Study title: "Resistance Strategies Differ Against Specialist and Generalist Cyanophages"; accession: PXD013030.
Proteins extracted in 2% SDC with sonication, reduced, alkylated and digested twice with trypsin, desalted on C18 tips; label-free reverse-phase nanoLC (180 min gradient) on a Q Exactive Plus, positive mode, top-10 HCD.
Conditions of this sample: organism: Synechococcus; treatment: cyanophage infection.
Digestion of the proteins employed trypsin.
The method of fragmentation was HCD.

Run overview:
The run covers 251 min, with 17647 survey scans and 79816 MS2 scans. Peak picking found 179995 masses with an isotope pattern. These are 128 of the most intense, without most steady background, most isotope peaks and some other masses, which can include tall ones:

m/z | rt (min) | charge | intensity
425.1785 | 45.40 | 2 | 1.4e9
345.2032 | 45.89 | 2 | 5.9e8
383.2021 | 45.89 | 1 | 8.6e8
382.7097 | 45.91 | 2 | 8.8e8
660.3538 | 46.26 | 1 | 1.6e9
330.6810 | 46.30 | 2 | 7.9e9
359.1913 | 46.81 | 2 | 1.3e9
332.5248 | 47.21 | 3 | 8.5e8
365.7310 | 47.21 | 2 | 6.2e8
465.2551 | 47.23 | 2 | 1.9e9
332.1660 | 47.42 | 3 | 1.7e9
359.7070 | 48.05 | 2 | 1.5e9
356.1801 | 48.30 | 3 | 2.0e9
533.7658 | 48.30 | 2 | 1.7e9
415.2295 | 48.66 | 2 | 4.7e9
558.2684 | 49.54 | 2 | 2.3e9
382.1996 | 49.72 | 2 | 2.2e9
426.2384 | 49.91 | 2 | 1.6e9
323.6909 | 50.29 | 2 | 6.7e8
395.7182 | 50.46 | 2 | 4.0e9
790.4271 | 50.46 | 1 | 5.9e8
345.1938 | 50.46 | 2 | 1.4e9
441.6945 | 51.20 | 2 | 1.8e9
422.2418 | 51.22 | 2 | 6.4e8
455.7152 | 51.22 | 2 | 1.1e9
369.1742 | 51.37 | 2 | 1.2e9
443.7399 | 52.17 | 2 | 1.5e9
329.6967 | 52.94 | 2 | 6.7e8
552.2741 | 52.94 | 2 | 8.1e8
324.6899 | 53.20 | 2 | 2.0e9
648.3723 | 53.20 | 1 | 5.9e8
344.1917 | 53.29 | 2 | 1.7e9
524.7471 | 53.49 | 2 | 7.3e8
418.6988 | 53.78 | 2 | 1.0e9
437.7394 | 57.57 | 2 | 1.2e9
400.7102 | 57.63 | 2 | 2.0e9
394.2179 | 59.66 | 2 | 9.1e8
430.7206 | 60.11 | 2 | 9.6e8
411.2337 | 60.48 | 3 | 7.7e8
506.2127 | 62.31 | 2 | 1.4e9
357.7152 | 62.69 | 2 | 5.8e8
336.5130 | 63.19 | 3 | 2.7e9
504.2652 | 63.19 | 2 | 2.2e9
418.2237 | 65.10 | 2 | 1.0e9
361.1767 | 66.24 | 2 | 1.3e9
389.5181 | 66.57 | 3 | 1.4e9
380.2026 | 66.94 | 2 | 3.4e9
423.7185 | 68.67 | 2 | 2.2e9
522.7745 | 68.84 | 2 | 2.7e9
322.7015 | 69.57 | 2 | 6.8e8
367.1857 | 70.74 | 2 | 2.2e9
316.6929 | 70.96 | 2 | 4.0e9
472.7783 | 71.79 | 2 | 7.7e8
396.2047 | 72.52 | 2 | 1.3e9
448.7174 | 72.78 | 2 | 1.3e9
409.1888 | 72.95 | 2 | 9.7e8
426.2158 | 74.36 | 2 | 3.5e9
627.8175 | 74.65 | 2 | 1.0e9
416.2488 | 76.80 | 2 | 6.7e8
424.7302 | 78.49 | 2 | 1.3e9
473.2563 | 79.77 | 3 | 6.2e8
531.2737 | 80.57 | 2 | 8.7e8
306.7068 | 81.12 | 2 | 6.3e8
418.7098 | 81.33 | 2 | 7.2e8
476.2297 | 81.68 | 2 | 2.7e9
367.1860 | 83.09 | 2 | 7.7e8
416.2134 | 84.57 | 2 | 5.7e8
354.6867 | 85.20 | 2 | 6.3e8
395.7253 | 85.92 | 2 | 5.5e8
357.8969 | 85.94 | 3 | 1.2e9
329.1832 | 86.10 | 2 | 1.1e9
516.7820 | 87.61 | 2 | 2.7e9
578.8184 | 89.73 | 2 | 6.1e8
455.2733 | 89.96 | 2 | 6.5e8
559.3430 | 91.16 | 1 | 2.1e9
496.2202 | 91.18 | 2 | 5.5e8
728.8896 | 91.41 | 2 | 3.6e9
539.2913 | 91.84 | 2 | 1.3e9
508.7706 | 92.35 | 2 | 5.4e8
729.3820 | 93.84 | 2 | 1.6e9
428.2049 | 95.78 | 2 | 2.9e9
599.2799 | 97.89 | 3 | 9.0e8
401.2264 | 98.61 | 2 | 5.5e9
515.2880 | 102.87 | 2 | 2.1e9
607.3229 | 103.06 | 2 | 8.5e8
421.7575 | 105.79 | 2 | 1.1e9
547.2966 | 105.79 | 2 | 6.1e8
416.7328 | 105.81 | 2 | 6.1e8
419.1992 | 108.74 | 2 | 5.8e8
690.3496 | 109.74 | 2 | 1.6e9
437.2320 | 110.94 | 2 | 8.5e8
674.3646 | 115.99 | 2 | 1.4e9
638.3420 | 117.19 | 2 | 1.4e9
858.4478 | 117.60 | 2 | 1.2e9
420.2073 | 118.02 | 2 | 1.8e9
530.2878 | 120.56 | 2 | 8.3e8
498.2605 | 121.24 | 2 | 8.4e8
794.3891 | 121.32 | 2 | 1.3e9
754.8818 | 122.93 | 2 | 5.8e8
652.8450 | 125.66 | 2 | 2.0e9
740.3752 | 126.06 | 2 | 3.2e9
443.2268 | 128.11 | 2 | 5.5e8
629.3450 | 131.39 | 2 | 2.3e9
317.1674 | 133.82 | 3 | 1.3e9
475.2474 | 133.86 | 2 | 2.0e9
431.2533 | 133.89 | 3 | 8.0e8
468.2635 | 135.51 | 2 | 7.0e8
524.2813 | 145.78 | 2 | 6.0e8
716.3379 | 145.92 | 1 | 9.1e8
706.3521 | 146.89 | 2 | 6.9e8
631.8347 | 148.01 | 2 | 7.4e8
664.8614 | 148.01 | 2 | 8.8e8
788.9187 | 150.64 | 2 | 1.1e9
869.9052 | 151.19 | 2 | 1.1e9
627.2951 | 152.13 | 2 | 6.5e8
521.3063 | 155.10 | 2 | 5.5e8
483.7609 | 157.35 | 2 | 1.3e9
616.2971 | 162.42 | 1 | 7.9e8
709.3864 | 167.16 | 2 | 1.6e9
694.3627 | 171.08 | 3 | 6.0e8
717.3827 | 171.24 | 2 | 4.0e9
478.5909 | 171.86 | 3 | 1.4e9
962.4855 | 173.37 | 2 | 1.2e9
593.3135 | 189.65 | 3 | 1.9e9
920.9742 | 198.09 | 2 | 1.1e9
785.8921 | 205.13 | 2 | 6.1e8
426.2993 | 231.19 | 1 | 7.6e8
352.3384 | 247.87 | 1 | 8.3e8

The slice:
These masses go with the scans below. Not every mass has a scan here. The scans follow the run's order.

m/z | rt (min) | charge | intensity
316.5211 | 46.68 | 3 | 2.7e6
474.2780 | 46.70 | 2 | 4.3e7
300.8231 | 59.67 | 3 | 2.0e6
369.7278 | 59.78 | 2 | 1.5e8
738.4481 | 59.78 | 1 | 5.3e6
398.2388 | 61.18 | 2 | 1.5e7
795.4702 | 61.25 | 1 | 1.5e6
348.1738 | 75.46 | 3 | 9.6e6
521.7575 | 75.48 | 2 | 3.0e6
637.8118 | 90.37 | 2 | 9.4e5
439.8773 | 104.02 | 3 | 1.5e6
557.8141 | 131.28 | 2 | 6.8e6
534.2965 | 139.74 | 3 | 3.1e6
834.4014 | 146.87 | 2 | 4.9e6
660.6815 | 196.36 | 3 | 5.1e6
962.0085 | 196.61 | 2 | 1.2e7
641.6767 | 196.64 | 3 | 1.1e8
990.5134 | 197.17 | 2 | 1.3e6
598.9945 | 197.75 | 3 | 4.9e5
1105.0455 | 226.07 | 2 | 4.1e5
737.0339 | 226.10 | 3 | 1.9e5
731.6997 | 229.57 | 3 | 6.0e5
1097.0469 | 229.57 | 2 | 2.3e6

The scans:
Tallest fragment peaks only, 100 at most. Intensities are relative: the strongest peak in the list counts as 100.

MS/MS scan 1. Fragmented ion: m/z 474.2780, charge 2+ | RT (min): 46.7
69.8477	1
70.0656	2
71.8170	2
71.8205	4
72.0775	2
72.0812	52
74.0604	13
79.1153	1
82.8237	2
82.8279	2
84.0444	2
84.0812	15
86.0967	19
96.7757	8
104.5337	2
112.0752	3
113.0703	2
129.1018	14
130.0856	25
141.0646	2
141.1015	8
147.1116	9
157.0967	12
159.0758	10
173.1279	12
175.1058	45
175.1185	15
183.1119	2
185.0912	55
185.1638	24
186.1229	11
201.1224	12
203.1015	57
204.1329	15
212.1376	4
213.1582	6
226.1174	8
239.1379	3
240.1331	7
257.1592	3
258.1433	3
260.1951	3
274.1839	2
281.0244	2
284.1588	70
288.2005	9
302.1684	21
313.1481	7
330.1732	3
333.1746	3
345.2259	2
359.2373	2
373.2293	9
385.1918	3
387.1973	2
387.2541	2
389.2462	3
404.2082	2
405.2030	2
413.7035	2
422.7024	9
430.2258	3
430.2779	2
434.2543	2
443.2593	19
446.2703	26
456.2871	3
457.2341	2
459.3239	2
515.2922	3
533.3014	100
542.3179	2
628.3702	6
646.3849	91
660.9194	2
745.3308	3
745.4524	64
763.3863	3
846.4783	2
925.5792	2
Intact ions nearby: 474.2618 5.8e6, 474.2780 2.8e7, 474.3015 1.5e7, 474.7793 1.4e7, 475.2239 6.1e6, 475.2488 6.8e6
Annotated peaks: 72.0812: imm V; 74.0604: a1; 84.0812: imm K-NH3; 86.0967: imm L/I; 129.1018: y1-H2O; 130.0856: y1-NH3; 147.1116: y1; 173.1279: internal TV-CO; 175.1058: a2; 183.1119: internal TV-H2O; 185.0912: b2-H2O; 185.1638: internal VI-CO; 186.1229: y2-H2O; 201.1224: internal TV; 203.1015: b2; 204.1329: y2; 213.1582: internal VI; 240.1331: internal ISG-H2O; 258.1433: internal ISG; 284.1588: b3-H2O; 302.1684: b3; 330.1732: internal SGK[+57.0215]; 373.2293: y7++; 387.1973: internal SGK[+57.0215]G; 389.2462: y3; 443.2593: internal ISGK[+57.0215]; 446.2703: y4; 515.2922: y5-H2O; 533.3014: y5; 628.3702: y6-H2O; 646.3849: y6; 745.4524: y7
Best hit: TTVISGK[+57.0215]GK, 90%

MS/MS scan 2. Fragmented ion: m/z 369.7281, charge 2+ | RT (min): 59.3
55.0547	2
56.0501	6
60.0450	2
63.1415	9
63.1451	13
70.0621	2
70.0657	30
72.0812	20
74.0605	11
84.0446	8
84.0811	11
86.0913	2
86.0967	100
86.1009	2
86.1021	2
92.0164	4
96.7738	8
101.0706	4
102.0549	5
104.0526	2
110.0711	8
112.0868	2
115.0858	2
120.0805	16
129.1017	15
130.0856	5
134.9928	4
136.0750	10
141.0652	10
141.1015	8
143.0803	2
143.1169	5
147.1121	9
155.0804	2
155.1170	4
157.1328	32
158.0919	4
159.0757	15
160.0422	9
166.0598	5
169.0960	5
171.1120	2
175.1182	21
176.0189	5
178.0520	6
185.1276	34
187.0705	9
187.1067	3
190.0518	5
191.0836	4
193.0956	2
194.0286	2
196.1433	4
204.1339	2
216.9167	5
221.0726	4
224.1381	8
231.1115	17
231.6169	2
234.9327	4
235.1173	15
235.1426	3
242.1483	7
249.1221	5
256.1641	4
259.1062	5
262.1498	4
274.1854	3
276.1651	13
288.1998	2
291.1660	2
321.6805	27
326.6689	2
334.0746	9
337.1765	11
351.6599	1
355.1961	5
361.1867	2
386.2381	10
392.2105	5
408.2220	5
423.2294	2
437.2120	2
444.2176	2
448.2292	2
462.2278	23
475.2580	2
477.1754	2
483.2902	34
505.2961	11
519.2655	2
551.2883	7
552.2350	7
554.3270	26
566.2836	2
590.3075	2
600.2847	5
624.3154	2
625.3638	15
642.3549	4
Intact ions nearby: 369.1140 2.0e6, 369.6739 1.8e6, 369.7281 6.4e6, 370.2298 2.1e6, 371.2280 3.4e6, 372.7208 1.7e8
Annotated peaks: 70.0657: imm P; 84.0811: imm K-NH3; 86.0967: imm L/I; 129.1017: y1-H2O; 130.0856: y1-NH3; 147.1121: y1; 157.1328: a2; 185.1276: b2; 242.1483: y5++; 256.1641: b3; 386.2381: y4; 483.2902: y5; 554.3270: y6; 625.3638: y7
Best hit: LAAPPAAK, 98%

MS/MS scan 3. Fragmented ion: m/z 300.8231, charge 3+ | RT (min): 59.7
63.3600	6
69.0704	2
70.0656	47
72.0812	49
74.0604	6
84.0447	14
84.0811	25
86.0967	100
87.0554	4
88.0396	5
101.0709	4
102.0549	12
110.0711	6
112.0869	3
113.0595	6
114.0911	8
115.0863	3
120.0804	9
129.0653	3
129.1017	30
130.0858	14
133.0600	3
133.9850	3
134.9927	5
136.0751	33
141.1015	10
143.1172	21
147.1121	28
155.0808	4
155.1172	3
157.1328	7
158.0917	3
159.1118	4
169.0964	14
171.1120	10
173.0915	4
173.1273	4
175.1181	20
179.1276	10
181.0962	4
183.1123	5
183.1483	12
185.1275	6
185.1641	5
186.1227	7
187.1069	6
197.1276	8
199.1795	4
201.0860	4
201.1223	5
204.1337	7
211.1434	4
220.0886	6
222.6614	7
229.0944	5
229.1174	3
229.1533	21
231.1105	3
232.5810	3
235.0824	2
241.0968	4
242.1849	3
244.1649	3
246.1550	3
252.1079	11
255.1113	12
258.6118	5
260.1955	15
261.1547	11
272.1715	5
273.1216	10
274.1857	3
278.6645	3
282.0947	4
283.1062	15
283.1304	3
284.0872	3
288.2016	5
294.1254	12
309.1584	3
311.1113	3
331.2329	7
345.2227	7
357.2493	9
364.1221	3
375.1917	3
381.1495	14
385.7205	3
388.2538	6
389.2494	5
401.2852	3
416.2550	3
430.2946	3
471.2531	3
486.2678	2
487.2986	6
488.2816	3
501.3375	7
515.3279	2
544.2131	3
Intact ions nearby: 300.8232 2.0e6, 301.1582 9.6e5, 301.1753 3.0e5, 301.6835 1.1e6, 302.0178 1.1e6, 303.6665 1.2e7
Annotated peaks: 70.0656: imm P; 74.0604: y1++; 84.0447: imm E-H2O; 84.0811: imm K-NH3; 86.0967: imm L/I; 87.0554: a1; 102.0549: imm E; 110.0711: imm H; 129.1017: y1-H2O; 130.0858: y1-NH3; 136.0751: imm Y; 147.1121: y1; 179.1276: y3++; 235.0824: b2-NH3; 242.1849: y2-H2O; 252.1079: b2; 260.1955: y2; 357.2493: y3; 364.1221: b3-NH3; 381.1495: b3; 544.2131: b4
Best hit: NHEYPLK, 85%

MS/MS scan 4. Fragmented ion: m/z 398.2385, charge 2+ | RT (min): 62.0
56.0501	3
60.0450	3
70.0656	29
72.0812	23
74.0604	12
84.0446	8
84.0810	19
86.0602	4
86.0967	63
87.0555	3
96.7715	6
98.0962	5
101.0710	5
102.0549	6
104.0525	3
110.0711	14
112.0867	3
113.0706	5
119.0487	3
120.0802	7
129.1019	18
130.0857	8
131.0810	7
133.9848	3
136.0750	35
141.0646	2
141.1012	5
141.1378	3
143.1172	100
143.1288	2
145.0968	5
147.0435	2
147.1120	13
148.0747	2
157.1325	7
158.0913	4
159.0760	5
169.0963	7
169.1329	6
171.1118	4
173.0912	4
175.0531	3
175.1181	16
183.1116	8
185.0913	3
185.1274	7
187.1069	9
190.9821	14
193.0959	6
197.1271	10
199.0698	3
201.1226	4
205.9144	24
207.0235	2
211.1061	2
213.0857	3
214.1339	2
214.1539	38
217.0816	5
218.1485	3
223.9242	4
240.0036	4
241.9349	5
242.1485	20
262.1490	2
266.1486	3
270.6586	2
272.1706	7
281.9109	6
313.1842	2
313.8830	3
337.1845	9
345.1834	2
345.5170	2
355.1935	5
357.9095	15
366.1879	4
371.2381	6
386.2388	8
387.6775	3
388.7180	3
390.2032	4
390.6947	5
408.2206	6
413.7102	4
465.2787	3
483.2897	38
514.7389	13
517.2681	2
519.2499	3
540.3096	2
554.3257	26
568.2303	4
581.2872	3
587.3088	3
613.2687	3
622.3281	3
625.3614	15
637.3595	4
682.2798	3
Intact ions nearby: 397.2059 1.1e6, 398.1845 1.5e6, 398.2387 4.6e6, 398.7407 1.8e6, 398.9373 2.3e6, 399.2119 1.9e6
Compared with scan 2, this peptide measures about 57.02 Da heavier. Recurring here: scan 2's y1, y4, y5, y6 and y7. Shifted by that mass: that scan's b2 to 242.1485, b3 to 313.1842.
Annotated peaks: 70.0656: imm P; 84.0810: imm K-NH3; 86.0967: imm L/I; 129.1019: y1-H2O; 130.0857: y1-NH3; 141.1012: internal AP-CO; 143.1172: a1; 147.1120: y1; 169.0963: internal AP; 171.1118: b1; 201.1226: y2-NH3; 214.1539: a2; 218.1485: y2; 242.1485: b2; 266.1486: internal APP; 313.1842: b3; 337.1845: internal AAPP; 386.2388: y4; 483.2897: y5; 554.3257: y6; 625.3614: y7
Best hit: [+57.0215]-LAAPPAAK, 85%

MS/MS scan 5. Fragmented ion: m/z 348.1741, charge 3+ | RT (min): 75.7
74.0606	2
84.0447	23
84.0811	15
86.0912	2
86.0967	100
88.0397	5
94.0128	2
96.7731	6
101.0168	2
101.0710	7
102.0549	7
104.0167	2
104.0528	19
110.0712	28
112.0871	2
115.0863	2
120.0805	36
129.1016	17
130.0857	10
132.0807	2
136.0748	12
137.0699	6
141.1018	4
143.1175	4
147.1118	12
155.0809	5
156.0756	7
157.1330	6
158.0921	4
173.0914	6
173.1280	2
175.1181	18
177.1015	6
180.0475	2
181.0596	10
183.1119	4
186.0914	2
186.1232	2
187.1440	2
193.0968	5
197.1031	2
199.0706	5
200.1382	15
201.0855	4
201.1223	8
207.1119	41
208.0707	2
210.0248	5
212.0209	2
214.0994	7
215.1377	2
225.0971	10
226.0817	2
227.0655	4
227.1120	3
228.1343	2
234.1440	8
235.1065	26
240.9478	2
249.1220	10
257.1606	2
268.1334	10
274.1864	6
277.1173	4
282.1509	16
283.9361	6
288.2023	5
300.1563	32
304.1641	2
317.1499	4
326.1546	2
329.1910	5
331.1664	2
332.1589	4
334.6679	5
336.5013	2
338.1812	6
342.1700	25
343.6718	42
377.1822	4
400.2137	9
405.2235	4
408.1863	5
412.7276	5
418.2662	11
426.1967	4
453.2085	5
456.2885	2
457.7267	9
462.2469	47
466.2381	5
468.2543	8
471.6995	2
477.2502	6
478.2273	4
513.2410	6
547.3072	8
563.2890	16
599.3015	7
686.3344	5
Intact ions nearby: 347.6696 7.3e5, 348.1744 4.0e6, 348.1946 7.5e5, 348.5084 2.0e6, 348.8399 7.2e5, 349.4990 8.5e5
Annotated peaks: 84.0447: imm Q-NH3; 86.0967: imm L/I; 88.0397: imm D; 101.0710: a1; 104.0528: imm M; 110.0712: imm H; 112.0871: imm R-NH3; 158.0921: y1-NH3; 173.1280: internal LS-CO; 175.1181: y1; 183.1119: internal LS-H2O; 197.1031: internal SH-CO; 201.1223: internal LS; 225.0971: internal SH; 226.0817: b2-H2O; 227.0655: b2-NH3; 257.1606: y2-NH3; 274.1864: y2; 300.1563: y5++; 334.6679: y6-H2O++; 338.1812: internal LSH; 342.1700: precursor-H2O+++; 343.6718: y6++; 400.2137: y7++; 405.2235: y3; 426.1967: b4-H2O; 453.2085: internal DLSH; 457.7267: y8++; 462.2469: y4; 599.3015: y5; 686.3344: y6
Best hit: QDLSHGMVR, 99%

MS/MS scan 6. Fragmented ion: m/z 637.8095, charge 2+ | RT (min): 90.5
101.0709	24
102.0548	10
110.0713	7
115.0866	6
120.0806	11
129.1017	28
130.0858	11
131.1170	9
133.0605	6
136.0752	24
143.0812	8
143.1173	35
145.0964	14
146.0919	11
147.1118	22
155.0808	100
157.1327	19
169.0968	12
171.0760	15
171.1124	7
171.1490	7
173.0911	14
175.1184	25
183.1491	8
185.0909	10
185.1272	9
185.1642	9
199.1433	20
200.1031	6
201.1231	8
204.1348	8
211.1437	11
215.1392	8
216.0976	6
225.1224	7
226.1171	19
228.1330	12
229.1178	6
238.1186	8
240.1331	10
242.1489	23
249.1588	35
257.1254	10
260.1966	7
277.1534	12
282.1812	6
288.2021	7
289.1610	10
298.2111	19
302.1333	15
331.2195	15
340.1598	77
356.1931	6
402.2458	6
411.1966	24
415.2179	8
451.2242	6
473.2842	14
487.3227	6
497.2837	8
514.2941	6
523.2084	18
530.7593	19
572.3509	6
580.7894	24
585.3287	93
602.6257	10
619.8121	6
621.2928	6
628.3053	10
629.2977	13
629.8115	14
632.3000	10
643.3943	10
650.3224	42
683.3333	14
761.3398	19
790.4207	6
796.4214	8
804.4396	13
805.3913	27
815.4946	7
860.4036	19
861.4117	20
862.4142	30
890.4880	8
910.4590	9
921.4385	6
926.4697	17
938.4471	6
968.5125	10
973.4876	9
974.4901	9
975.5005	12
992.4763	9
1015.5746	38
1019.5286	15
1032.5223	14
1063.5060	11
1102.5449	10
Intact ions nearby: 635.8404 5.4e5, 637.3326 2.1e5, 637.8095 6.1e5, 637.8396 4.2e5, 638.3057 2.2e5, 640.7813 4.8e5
Annotated peaks: 101.0709: imm Q; 102.0548: imm E; 145.0964: a2; 155.0808: b2-H2O; 173.0911: b2; 302.1333: b3; 415.2179: b4; 514.2941: b5; 629.2977: precursor-NH3++; 632.3000: y5; 761.3398: y6; 860.4036: y7; 861.4117: y7 isotope; 973.4876: y8; 974.4901: y8 isotope; 1102.5449: y9
Best hit: TAELVEAQERE, 98%

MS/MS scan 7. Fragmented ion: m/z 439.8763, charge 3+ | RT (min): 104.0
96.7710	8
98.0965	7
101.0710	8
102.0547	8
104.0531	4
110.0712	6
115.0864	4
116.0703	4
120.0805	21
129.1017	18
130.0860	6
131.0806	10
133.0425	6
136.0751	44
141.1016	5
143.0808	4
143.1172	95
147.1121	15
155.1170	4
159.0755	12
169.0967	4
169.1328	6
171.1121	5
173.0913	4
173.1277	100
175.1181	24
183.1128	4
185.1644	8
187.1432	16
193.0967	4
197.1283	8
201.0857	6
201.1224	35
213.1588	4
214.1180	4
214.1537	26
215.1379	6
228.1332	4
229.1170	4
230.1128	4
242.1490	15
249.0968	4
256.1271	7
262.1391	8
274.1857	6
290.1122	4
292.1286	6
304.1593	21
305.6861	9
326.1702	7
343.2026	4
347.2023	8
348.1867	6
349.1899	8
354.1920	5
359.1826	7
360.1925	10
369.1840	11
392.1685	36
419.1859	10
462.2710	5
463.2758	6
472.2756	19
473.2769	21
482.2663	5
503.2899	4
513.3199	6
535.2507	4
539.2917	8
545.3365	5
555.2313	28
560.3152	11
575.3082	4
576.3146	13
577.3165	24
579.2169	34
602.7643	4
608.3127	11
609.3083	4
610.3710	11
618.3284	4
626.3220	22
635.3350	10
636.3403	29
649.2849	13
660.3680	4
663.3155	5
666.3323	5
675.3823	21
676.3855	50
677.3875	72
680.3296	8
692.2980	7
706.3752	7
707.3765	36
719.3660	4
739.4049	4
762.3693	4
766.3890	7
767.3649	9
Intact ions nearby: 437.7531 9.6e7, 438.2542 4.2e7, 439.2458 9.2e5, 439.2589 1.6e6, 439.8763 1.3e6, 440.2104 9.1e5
Annotated peaks: 102.0547: imm E; 133.0425: imm C(cam); 175.1181: y1; 290.1122: y4++; 304.1593: y2; 369.1840: b3; 419.1859: y3; 482.2663: b4; 539.2917: b5; 579.2169: y4; 608.3127: b6-H2O; 626.3220: b6; 692.2980: y5; 739.4049: b7
Best hit: RPDLGSLC[+57.0215]DER, 90%

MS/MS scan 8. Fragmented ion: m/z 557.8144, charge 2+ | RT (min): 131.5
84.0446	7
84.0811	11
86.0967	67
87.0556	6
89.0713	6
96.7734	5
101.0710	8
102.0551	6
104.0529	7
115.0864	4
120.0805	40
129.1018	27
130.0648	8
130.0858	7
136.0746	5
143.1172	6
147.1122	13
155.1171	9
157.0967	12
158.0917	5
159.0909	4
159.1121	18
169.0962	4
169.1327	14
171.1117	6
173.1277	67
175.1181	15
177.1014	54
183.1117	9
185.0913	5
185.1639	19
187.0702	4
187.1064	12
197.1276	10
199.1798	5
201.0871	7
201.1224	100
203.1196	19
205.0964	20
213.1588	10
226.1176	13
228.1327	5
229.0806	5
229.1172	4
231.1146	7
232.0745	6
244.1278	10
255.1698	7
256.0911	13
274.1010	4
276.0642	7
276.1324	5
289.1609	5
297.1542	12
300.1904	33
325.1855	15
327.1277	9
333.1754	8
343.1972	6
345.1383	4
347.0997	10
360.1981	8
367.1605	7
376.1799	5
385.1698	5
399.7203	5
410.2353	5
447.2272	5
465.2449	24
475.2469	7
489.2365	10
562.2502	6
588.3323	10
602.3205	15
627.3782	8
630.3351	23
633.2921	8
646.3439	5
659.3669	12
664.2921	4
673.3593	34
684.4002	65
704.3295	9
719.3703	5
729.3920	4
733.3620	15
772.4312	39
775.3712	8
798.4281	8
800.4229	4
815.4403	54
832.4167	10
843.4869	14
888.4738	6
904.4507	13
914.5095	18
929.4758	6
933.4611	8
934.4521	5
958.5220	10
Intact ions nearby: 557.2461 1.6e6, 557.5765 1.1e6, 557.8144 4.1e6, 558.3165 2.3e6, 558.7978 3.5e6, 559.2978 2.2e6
Annotated peaks: 84.0446: imm Q-NH3; 84.0811: imm K-NH3; 86.0967: imm L/I; 101.0710: imm Q; 104.0529: imm M; 129.1018: y1-H2O; 130.0858: y1-NH3; 147.1122: y1; 173.1277: a2; 183.1117: b2-H2O; 201.1224: b2; 226.1176: internal GAP; 297.1542: internal PAQ; 300.1904: b3; 410.2353: internal PAQL; 627.3782: y6; 684.4002: y7; 815.4403: y8; 914.5095: y9
Best hit: SLVMGAPAQLK, 99%

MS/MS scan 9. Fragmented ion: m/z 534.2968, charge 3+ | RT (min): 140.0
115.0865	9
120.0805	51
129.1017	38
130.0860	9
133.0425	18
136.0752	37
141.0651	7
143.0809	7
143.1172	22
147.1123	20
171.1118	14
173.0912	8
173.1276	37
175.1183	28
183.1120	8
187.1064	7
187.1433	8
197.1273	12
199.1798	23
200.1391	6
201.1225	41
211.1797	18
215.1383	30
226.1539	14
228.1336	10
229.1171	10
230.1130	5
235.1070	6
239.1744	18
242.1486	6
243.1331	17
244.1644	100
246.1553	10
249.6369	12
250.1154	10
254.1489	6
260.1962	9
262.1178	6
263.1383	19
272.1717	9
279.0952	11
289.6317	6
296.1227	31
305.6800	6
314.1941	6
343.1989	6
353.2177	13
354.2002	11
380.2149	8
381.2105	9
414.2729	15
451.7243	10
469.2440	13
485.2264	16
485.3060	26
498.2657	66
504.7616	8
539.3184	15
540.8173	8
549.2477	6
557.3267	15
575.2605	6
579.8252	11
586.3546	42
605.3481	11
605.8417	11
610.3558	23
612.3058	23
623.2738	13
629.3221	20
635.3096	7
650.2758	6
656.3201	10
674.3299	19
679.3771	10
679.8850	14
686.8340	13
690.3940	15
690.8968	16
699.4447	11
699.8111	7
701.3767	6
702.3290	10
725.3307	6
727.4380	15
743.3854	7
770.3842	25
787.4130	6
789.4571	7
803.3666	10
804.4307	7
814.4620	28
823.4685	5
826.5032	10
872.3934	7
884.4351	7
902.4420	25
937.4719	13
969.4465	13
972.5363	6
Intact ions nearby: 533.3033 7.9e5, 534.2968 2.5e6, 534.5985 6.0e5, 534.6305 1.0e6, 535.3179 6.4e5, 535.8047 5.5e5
Annotated peaks: 129.1017: y1-H2O; 130.0860: y1-NH3; 147.1123: y1; 173.1276: a2; 183.1120: b2-H2O; 201.1225: b2; 226.1539: y2-H2O; 230.1130: internal TAG; 242.1486: internal AGI; 244.1644: y2; 343.1989: internal LTAG; 414.2729: y4; 451.7243: b8++; 485.3060: y5; 586.3546: y6; 656.3201: b6-H2O; 674.3299: b6; 770.3842: b7-NH3; 787.4130: b7; 814.4620: y8; 884.4351: b8-H2O; 902.4420: b8
Best hit: VTKEESIDLTAGIPK, 99%

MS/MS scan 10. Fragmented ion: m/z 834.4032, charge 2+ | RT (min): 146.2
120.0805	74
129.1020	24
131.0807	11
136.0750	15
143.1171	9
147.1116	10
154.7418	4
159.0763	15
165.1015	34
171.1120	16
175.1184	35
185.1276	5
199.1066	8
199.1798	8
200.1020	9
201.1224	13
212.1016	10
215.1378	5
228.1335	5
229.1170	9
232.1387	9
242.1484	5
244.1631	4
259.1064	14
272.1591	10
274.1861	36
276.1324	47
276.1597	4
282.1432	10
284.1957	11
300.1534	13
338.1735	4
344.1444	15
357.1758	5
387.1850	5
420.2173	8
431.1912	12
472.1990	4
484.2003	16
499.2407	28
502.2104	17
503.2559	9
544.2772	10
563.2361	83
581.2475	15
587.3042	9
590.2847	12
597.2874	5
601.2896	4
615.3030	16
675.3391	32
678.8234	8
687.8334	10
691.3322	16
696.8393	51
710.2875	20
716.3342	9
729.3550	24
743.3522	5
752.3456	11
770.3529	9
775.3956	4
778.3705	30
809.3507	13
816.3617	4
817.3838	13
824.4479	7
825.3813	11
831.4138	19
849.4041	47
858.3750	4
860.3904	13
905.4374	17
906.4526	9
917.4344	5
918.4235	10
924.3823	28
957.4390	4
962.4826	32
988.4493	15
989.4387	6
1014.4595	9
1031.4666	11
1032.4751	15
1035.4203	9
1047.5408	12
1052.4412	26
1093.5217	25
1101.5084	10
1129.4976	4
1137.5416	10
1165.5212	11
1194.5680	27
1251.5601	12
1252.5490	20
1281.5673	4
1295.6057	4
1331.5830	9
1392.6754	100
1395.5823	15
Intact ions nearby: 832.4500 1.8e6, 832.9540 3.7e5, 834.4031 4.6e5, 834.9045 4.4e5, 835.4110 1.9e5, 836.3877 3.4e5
Annotated peaks: 120.0805: imm F; 175.1184: y1; 259.1064: b2-NH3; 272.1591: internal LAS; 274.1861: y2; 276.1324: b2; 282.1432: internal PTT-H2O; 300.1534: internal PTT; 431.1912: internal PTTM; 503.2559: y5; 544.2772: internal PTTML; 590.2847: y6; 687.8334: y14-H2O++; 691.3322: y7; 696.8393: y14++; 752.3456: y15-NH3++; 778.3705: y8; 849.4041: y9; 962.4826: y10; 1093.5217: y11; 1194.5680: y12; 1295.6057: y13; 1392.6754: y14
Best hit: FQPTTMLASTSGGDVR, 99%

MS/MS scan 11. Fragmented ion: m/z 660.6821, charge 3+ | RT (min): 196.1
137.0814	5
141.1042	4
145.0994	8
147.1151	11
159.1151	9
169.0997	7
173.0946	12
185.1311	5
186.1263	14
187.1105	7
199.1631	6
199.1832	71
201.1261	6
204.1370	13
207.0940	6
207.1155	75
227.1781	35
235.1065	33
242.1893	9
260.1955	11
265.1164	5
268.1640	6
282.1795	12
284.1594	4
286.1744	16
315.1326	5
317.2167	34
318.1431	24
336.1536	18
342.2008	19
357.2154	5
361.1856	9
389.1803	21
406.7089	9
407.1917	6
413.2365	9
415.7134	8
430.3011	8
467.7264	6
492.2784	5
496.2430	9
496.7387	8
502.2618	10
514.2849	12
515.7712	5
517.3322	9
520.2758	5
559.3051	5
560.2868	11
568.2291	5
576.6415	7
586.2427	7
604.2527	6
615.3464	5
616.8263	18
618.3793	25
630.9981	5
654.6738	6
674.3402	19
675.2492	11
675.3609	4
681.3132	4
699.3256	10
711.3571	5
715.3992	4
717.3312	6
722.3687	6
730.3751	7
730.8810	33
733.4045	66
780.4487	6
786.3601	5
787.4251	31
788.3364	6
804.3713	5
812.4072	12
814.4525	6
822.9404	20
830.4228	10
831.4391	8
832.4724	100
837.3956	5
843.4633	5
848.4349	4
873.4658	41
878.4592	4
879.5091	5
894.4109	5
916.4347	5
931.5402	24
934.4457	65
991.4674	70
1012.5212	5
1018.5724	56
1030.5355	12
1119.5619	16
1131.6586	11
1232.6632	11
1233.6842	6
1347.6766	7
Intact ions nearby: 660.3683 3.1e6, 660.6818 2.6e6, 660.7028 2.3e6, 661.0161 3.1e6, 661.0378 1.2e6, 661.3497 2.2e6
Annotated peaks: nothing assigned
Best hit: unidentified

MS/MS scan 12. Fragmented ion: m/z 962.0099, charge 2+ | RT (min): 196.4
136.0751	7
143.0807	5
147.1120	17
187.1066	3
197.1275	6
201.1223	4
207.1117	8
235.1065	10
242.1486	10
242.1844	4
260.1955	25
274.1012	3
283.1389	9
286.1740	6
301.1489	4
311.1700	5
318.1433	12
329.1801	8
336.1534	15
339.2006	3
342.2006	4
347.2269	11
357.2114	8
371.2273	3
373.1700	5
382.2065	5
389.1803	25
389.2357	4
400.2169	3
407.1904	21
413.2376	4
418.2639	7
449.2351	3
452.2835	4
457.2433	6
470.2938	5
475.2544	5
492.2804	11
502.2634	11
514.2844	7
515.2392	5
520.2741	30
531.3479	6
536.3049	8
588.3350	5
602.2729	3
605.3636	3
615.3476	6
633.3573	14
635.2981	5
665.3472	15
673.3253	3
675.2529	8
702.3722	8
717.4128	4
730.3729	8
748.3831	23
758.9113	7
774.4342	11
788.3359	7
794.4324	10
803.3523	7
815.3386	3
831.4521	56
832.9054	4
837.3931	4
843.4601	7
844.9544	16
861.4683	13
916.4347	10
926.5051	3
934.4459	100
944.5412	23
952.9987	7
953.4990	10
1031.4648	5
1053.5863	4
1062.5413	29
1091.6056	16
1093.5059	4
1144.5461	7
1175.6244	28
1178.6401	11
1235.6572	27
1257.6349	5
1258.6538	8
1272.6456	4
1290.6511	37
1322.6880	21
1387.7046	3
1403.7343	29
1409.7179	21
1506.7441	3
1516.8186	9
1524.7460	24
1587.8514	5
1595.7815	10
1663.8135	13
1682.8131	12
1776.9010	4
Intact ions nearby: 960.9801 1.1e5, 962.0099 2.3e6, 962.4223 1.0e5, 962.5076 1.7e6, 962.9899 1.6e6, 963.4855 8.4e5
Annotated peaks: 136.0751: imm Y; 147.1120: y1; 207.1117: a2; 235.1065: b2; 242.1844: y2-H2O; 260.1955: y2; 286.1740: internal TAL; 318.1433: b3-H2O; 336.1534: b3; 342.2006: internal LLD; 357.2114: internal DLK; 371.2273: y3-H2O; 389.1803: b4-H2O; 389.2357: y3; 407.1904: b4; 413.2376: internal ALLD; 449.2351: internal YTAL; 470.2938: internal LDLK; 492.2804: a5; 502.2634: b5-H2O; 520.2741: b5; 536.3049: y4; 605.3636: a6; 615.3476: b6-H2O; 633.3573: b6; 665.3472: y5; 702.3722: y12++; 730.3729: b7-H2O; 748.3831: b7; 758.9113: y13++; 794.4324: y14++; 837.3931: y7; 843.4601: b8-H2O; 844.9544: y15++; 861.4683: b8; 916.4347: y8-H2O; 934.4459: y8; 952.9987: precursor-H2O++; 953.4990: precursor-NH3++; 1062.5413: y9; 1175.6244: y10; 1258.6538: b12; 1272.6456: y11-H2O; 1290.6511: y11; 1387.7046: b13; 1403.7343: y12; 1516.8186: y13; 1587.8514: y14; 1663.8135: b15; 1776.9010: b16
Best hit: AYTALLDLKPGDEFEIK, 99%
Probable second peptide in the scan: AAVSADSSGSFIGGGELASLK, 2+, precursor 962.49. Ions: 143.0807: b2; 242.1486: b3; 329.1801: b4; 347.2269: y3; 400.2169: b5; 418.2639: y4; 531.3479: y5; 602.2729: b7; 717.4128: y7; 774.4342: y8; 831.4521: y9; 944.5412: y10; 1091.6056: y11; 1093.5059: b12; 1178.6401: y12; 1235.6572: y13; 1322.6880: y14; 1409.7179: y15; 1524.7460: y16; 1595.7815: y17; 1682.8131: y18

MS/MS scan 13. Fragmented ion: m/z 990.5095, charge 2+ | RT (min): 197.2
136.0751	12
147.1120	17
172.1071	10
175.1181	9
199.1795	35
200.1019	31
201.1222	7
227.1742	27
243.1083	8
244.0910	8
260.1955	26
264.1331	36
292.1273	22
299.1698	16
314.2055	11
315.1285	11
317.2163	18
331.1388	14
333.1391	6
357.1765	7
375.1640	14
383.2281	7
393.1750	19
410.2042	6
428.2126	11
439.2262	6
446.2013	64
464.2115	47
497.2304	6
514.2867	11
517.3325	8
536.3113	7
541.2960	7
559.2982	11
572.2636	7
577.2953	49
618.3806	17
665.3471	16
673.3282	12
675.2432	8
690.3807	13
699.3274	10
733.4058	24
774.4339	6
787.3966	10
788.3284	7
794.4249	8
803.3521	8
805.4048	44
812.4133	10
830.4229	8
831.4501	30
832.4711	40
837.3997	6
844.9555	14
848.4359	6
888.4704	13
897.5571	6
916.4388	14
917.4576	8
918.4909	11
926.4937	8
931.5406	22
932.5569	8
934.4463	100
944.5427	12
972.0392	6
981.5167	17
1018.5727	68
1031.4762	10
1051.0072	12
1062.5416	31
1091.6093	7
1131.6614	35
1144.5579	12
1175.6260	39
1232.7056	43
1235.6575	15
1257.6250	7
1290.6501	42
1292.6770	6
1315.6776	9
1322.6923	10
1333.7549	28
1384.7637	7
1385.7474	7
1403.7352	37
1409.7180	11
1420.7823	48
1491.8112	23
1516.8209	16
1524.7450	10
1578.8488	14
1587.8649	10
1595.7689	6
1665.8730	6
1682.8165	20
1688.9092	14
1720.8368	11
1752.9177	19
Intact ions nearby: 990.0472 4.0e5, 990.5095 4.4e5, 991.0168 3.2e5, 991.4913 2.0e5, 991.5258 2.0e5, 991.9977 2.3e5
Compared with scan 12, the neutral mass is about 57.00 Da heavier. Shared peaks include that scan's y9, y10, y11, y12, y13, y14, y14++ and y15++. Moved by the same mass: scan 12's b12 to 1315.6776, b15 to 1720.8368.
Annotated peaks: 136.0751: imm Y; 147.1120: y1; 199.1795: internal LL-CO; 227.1742: internal LL; 260.1955: y2; 264.1331: a2; 292.1273: b2; 375.1640: b3-H2O; 393.1750: b3; 446.2013: b4-H2O; 464.2115: b4; 577.2953: b5; 665.3471: y5; 690.3807: b6; 787.3966: b7-H2O; 794.4249: y14++; 805.4048: b7; 837.3997: y7; 844.9555: y15++; 916.4388: y8-H2O; 917.4576: b16++; 918.4909: b8; 926.4937: y16++; 934.4463: y8; 981.5167: precursor-H2O++; 1062.5416: y9; 1175.6260: y10; 1290.6501: y11; 1315.6776: b12; 1403.7352: y12; 1516.8209: y13; 1587.8649: y14; 1688.9092: y15; 1720.8368: b15
Best hit: [+57.0215]-AYTALLDLKPGDEFEIK, 85%

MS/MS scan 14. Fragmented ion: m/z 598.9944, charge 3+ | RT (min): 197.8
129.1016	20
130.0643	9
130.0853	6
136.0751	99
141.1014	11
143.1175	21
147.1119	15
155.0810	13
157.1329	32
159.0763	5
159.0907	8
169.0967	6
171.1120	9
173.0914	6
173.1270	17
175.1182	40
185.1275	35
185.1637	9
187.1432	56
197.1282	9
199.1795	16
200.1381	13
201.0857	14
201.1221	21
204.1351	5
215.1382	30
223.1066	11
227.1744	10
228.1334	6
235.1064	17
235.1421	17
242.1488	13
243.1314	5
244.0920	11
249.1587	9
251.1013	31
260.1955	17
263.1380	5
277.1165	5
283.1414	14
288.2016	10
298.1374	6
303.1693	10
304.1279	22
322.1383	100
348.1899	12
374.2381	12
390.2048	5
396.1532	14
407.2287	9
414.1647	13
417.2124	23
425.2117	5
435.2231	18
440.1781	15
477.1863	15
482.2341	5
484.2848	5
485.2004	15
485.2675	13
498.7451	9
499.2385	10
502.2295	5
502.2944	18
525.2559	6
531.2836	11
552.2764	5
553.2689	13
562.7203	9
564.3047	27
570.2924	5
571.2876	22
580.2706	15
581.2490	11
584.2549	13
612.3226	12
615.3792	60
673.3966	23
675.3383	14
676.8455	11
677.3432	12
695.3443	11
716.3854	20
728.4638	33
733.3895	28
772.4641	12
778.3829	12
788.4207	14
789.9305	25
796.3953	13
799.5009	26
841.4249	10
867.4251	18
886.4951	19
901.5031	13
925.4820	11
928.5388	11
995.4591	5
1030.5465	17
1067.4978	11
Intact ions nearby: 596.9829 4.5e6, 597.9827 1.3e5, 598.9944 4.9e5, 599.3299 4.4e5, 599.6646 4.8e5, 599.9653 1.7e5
Annotated peaks: 129.1016: y1-H2O; 130.0853: y1-NH3; 147.1119: y1; 260.1955: y2; 374.2381: y3; 425.2117: b8-H2O++; 484.2848: y4-H2O; 485.2675: y4-NH3; 498.7451: b9++; 502.2944: y4; 525.2559: b10-H2O++; 615.3792: y5; 677.3432: b6-H2O; 695.3443: b6; 728.4638: y6; 778.3829: b7-H2O; 796.3953: b7; 799.5009: y7; 867.4251: b8; 928.5388: y8; 1067.4978: b10
Best hit: FGK[+57.0215]ASFTAEALLQNLK, 35% / [+57.0215]-FGKASFTAEALLQNLK, 30%
The site of the modification is ambiguous.

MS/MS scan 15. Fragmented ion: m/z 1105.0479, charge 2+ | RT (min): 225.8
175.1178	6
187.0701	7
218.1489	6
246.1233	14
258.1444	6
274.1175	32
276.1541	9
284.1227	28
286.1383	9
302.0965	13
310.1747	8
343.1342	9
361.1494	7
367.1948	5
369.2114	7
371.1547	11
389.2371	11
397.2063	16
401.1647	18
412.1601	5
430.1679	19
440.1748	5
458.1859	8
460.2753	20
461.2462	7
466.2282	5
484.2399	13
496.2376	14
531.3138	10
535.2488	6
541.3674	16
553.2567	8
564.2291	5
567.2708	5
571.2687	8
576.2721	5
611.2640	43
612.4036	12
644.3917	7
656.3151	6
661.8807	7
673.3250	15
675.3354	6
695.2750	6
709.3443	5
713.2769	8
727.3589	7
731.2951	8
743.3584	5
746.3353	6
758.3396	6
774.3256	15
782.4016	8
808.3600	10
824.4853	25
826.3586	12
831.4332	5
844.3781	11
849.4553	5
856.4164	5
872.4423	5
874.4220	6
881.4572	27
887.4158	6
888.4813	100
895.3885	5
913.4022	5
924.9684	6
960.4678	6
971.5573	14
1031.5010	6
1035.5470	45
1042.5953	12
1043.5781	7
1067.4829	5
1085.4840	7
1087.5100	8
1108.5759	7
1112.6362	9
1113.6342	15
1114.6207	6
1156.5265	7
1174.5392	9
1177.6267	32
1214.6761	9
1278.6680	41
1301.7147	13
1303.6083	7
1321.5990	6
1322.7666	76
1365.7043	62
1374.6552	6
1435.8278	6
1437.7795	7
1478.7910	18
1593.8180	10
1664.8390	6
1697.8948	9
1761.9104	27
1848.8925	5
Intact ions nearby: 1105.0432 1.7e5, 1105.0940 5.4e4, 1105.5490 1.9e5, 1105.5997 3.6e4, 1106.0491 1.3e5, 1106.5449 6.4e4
Annotated peaks: 187.0701: internal AD; 246.1233: a2; 258.1444: y2-H2O; 274.1175: b2; 276.1541: y2; 284.1227: internal PAD; 343.1342: b3-H2O; 361.1494: b3; 371.1547: internal SPAD; 389.2371: y3; 397.2063: internal PADL; 430.1679: b4-H2O; 460.2753: y4; 484.2399: internal PADLS; 531.3138: y5; 644.3917: y6; 713.2769: b7-H2O; 731.2951: b7; 824.4853: y8-CH4SO; 826.3586: b8-H2O; 844.3781: b8; 849.4553: y17-CH4SO++; 872.4423: y17-H2O++; 881.4572: y17++; 888.4813: y8; 913.4022: b9-H2O; 924.9684: y18++; 971.5573: y9-CH4SO; 1035.5470: y9; 1042.5953: y10-CH4SO; 1085.4840: b11-H2O; 1156.5265: b12-H2O; 1174.5392: b12; 1177.6267: y11; 1214.6761: y12-CH4SO; 1278.6680: y12; 1321.5990: b13; 1365.7043: y13; 1478.7910: y14; 1593.8180: y15; 1664.8390: y16; 1697.8948: y17-CH4SO; 1761.9104: y17
Best hit: SWSSPADLSTAAFPM[+15.9949]LAALEK, 99%

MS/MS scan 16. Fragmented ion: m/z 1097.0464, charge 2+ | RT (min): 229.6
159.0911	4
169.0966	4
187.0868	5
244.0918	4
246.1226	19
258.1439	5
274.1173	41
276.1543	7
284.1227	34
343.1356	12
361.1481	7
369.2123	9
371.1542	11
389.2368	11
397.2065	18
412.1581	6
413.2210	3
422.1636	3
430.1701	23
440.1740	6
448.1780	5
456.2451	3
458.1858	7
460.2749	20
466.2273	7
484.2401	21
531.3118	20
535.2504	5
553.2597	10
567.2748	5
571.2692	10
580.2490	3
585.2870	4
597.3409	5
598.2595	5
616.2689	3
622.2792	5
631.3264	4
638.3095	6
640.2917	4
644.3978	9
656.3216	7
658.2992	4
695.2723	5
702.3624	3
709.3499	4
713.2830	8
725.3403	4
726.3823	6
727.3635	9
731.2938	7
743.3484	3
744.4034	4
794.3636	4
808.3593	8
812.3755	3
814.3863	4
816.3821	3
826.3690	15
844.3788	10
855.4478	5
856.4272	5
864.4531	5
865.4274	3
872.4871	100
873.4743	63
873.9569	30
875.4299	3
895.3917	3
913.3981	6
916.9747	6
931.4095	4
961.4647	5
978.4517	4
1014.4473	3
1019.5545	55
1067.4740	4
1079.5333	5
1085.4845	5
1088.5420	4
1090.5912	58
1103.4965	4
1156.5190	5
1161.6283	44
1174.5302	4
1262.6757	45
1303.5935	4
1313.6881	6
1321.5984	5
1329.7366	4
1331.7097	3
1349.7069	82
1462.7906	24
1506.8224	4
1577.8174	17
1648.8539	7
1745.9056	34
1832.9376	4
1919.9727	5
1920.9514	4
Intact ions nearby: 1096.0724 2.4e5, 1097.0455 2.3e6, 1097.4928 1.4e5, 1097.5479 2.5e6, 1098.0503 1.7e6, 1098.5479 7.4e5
Relative to scan 15, this peptide measures about 16.00 Da lighter. The peaks in common include scan 15's b8, b12, b13, y2, y3, y4, y5 and y6. Shifted by that mass: scan 15's y8 to 872.4871, y9 to 1019.5545, y11 to 1161.6283, y12 to 1262.6757, y13 to 1349.7069.
Annotated peaks: 159.0911: imm W; 169.0966: internal PA; 246.1226: a2; 258.1439: y2-H2O; 274.1173: b2; 276.1543: y2; 284.1227: internal PAD; 343.1356: b3-H2O; 361.1481: b3; 371.1542: internal SPAD; 389.2368: y3; 397.2065: internal PADL; 413.2210: internal PMLA; 430.1701: b4-H2O; 448.1780: b4; 460.2749: y4; 484.2401: internal PADLS; 531.3118: y5; 585.2870: internal PADLST; 597.3409: internal PMLAAL; 598.2595: b6-H2O; 616.2689: b6; 644.3978: y6; 713.2830: b7-H2O; 731.2938: b7; 816.3821: a8; 826.3690: b8-H2O; 844.3788: b8; 864.4531: y17-H2O++; 872.4871: y8; 913.3981: b9-H2O; 916.9747: y18++; 931.4095: b9; 1014.4473: b10-H2O; 1019.5545: y9; 1085.4845: b11-H2O; 1090.5912: y10; 1103.4965: b11; 1156.5190: b12-H2O; 1161.6283: y11; 1174.5302: b12; 1262.6757: y12; 1303.5935: b13-H2O; 1321.5984: b13; 1349.7069: y13; 1462.7906: y14; 1577.8174: y15; 1648.8539: y16; 1745.9056: y17; 1832.9376: y18; 1919.9727: y19
Best hit: SWSSPADLSTAAFPMLAALEK, 99%

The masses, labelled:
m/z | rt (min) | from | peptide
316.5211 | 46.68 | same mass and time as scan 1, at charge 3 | TTVISGK[+57.0215]GK
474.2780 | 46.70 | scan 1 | TTVISGK[+57.0215]GK
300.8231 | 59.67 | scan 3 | NHEYPLK
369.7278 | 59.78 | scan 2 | LAAPPAAK
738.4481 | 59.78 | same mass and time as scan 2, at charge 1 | LAAPPAAK
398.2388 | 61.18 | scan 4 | [+57.0215]-LAAPPAAK
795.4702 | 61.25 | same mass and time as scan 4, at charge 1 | [+57.0215]-LAAPPAAK
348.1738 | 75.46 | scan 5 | QDLSHGMVR
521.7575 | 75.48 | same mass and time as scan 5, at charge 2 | QDLSHGMVR
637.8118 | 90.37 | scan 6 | TAELVEAQERE
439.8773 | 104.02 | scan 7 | RPDLGSLC[+57.0215]DER
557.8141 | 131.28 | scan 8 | SLVMGAPAQLK
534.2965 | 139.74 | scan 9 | VTKEESIDLTAGIPK
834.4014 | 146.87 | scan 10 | FQPTTMLASTSGGDVR
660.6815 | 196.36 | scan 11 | unlabelled
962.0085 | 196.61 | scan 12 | AYTALLDLKPGDEFEIK
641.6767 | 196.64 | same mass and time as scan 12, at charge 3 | AYTALLDLKPGDEFEIK
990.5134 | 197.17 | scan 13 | [+57.0215]-AYTALLDLKPGDEFEIK
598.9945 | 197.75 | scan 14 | FGK[+57.0215]ASFTAEALLQNLK (only a guess)
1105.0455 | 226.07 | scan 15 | SWSSPADLSTAAFPM[+15.9949]LAALEK
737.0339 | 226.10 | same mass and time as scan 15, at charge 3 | SWSSPADLSTAAFPM[+15.9949]LAALEK
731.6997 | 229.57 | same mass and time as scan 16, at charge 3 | SWSSPADLSTAAFPMLAALEK
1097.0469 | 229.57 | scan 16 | SWSSPADLSTAAFPMLAALEK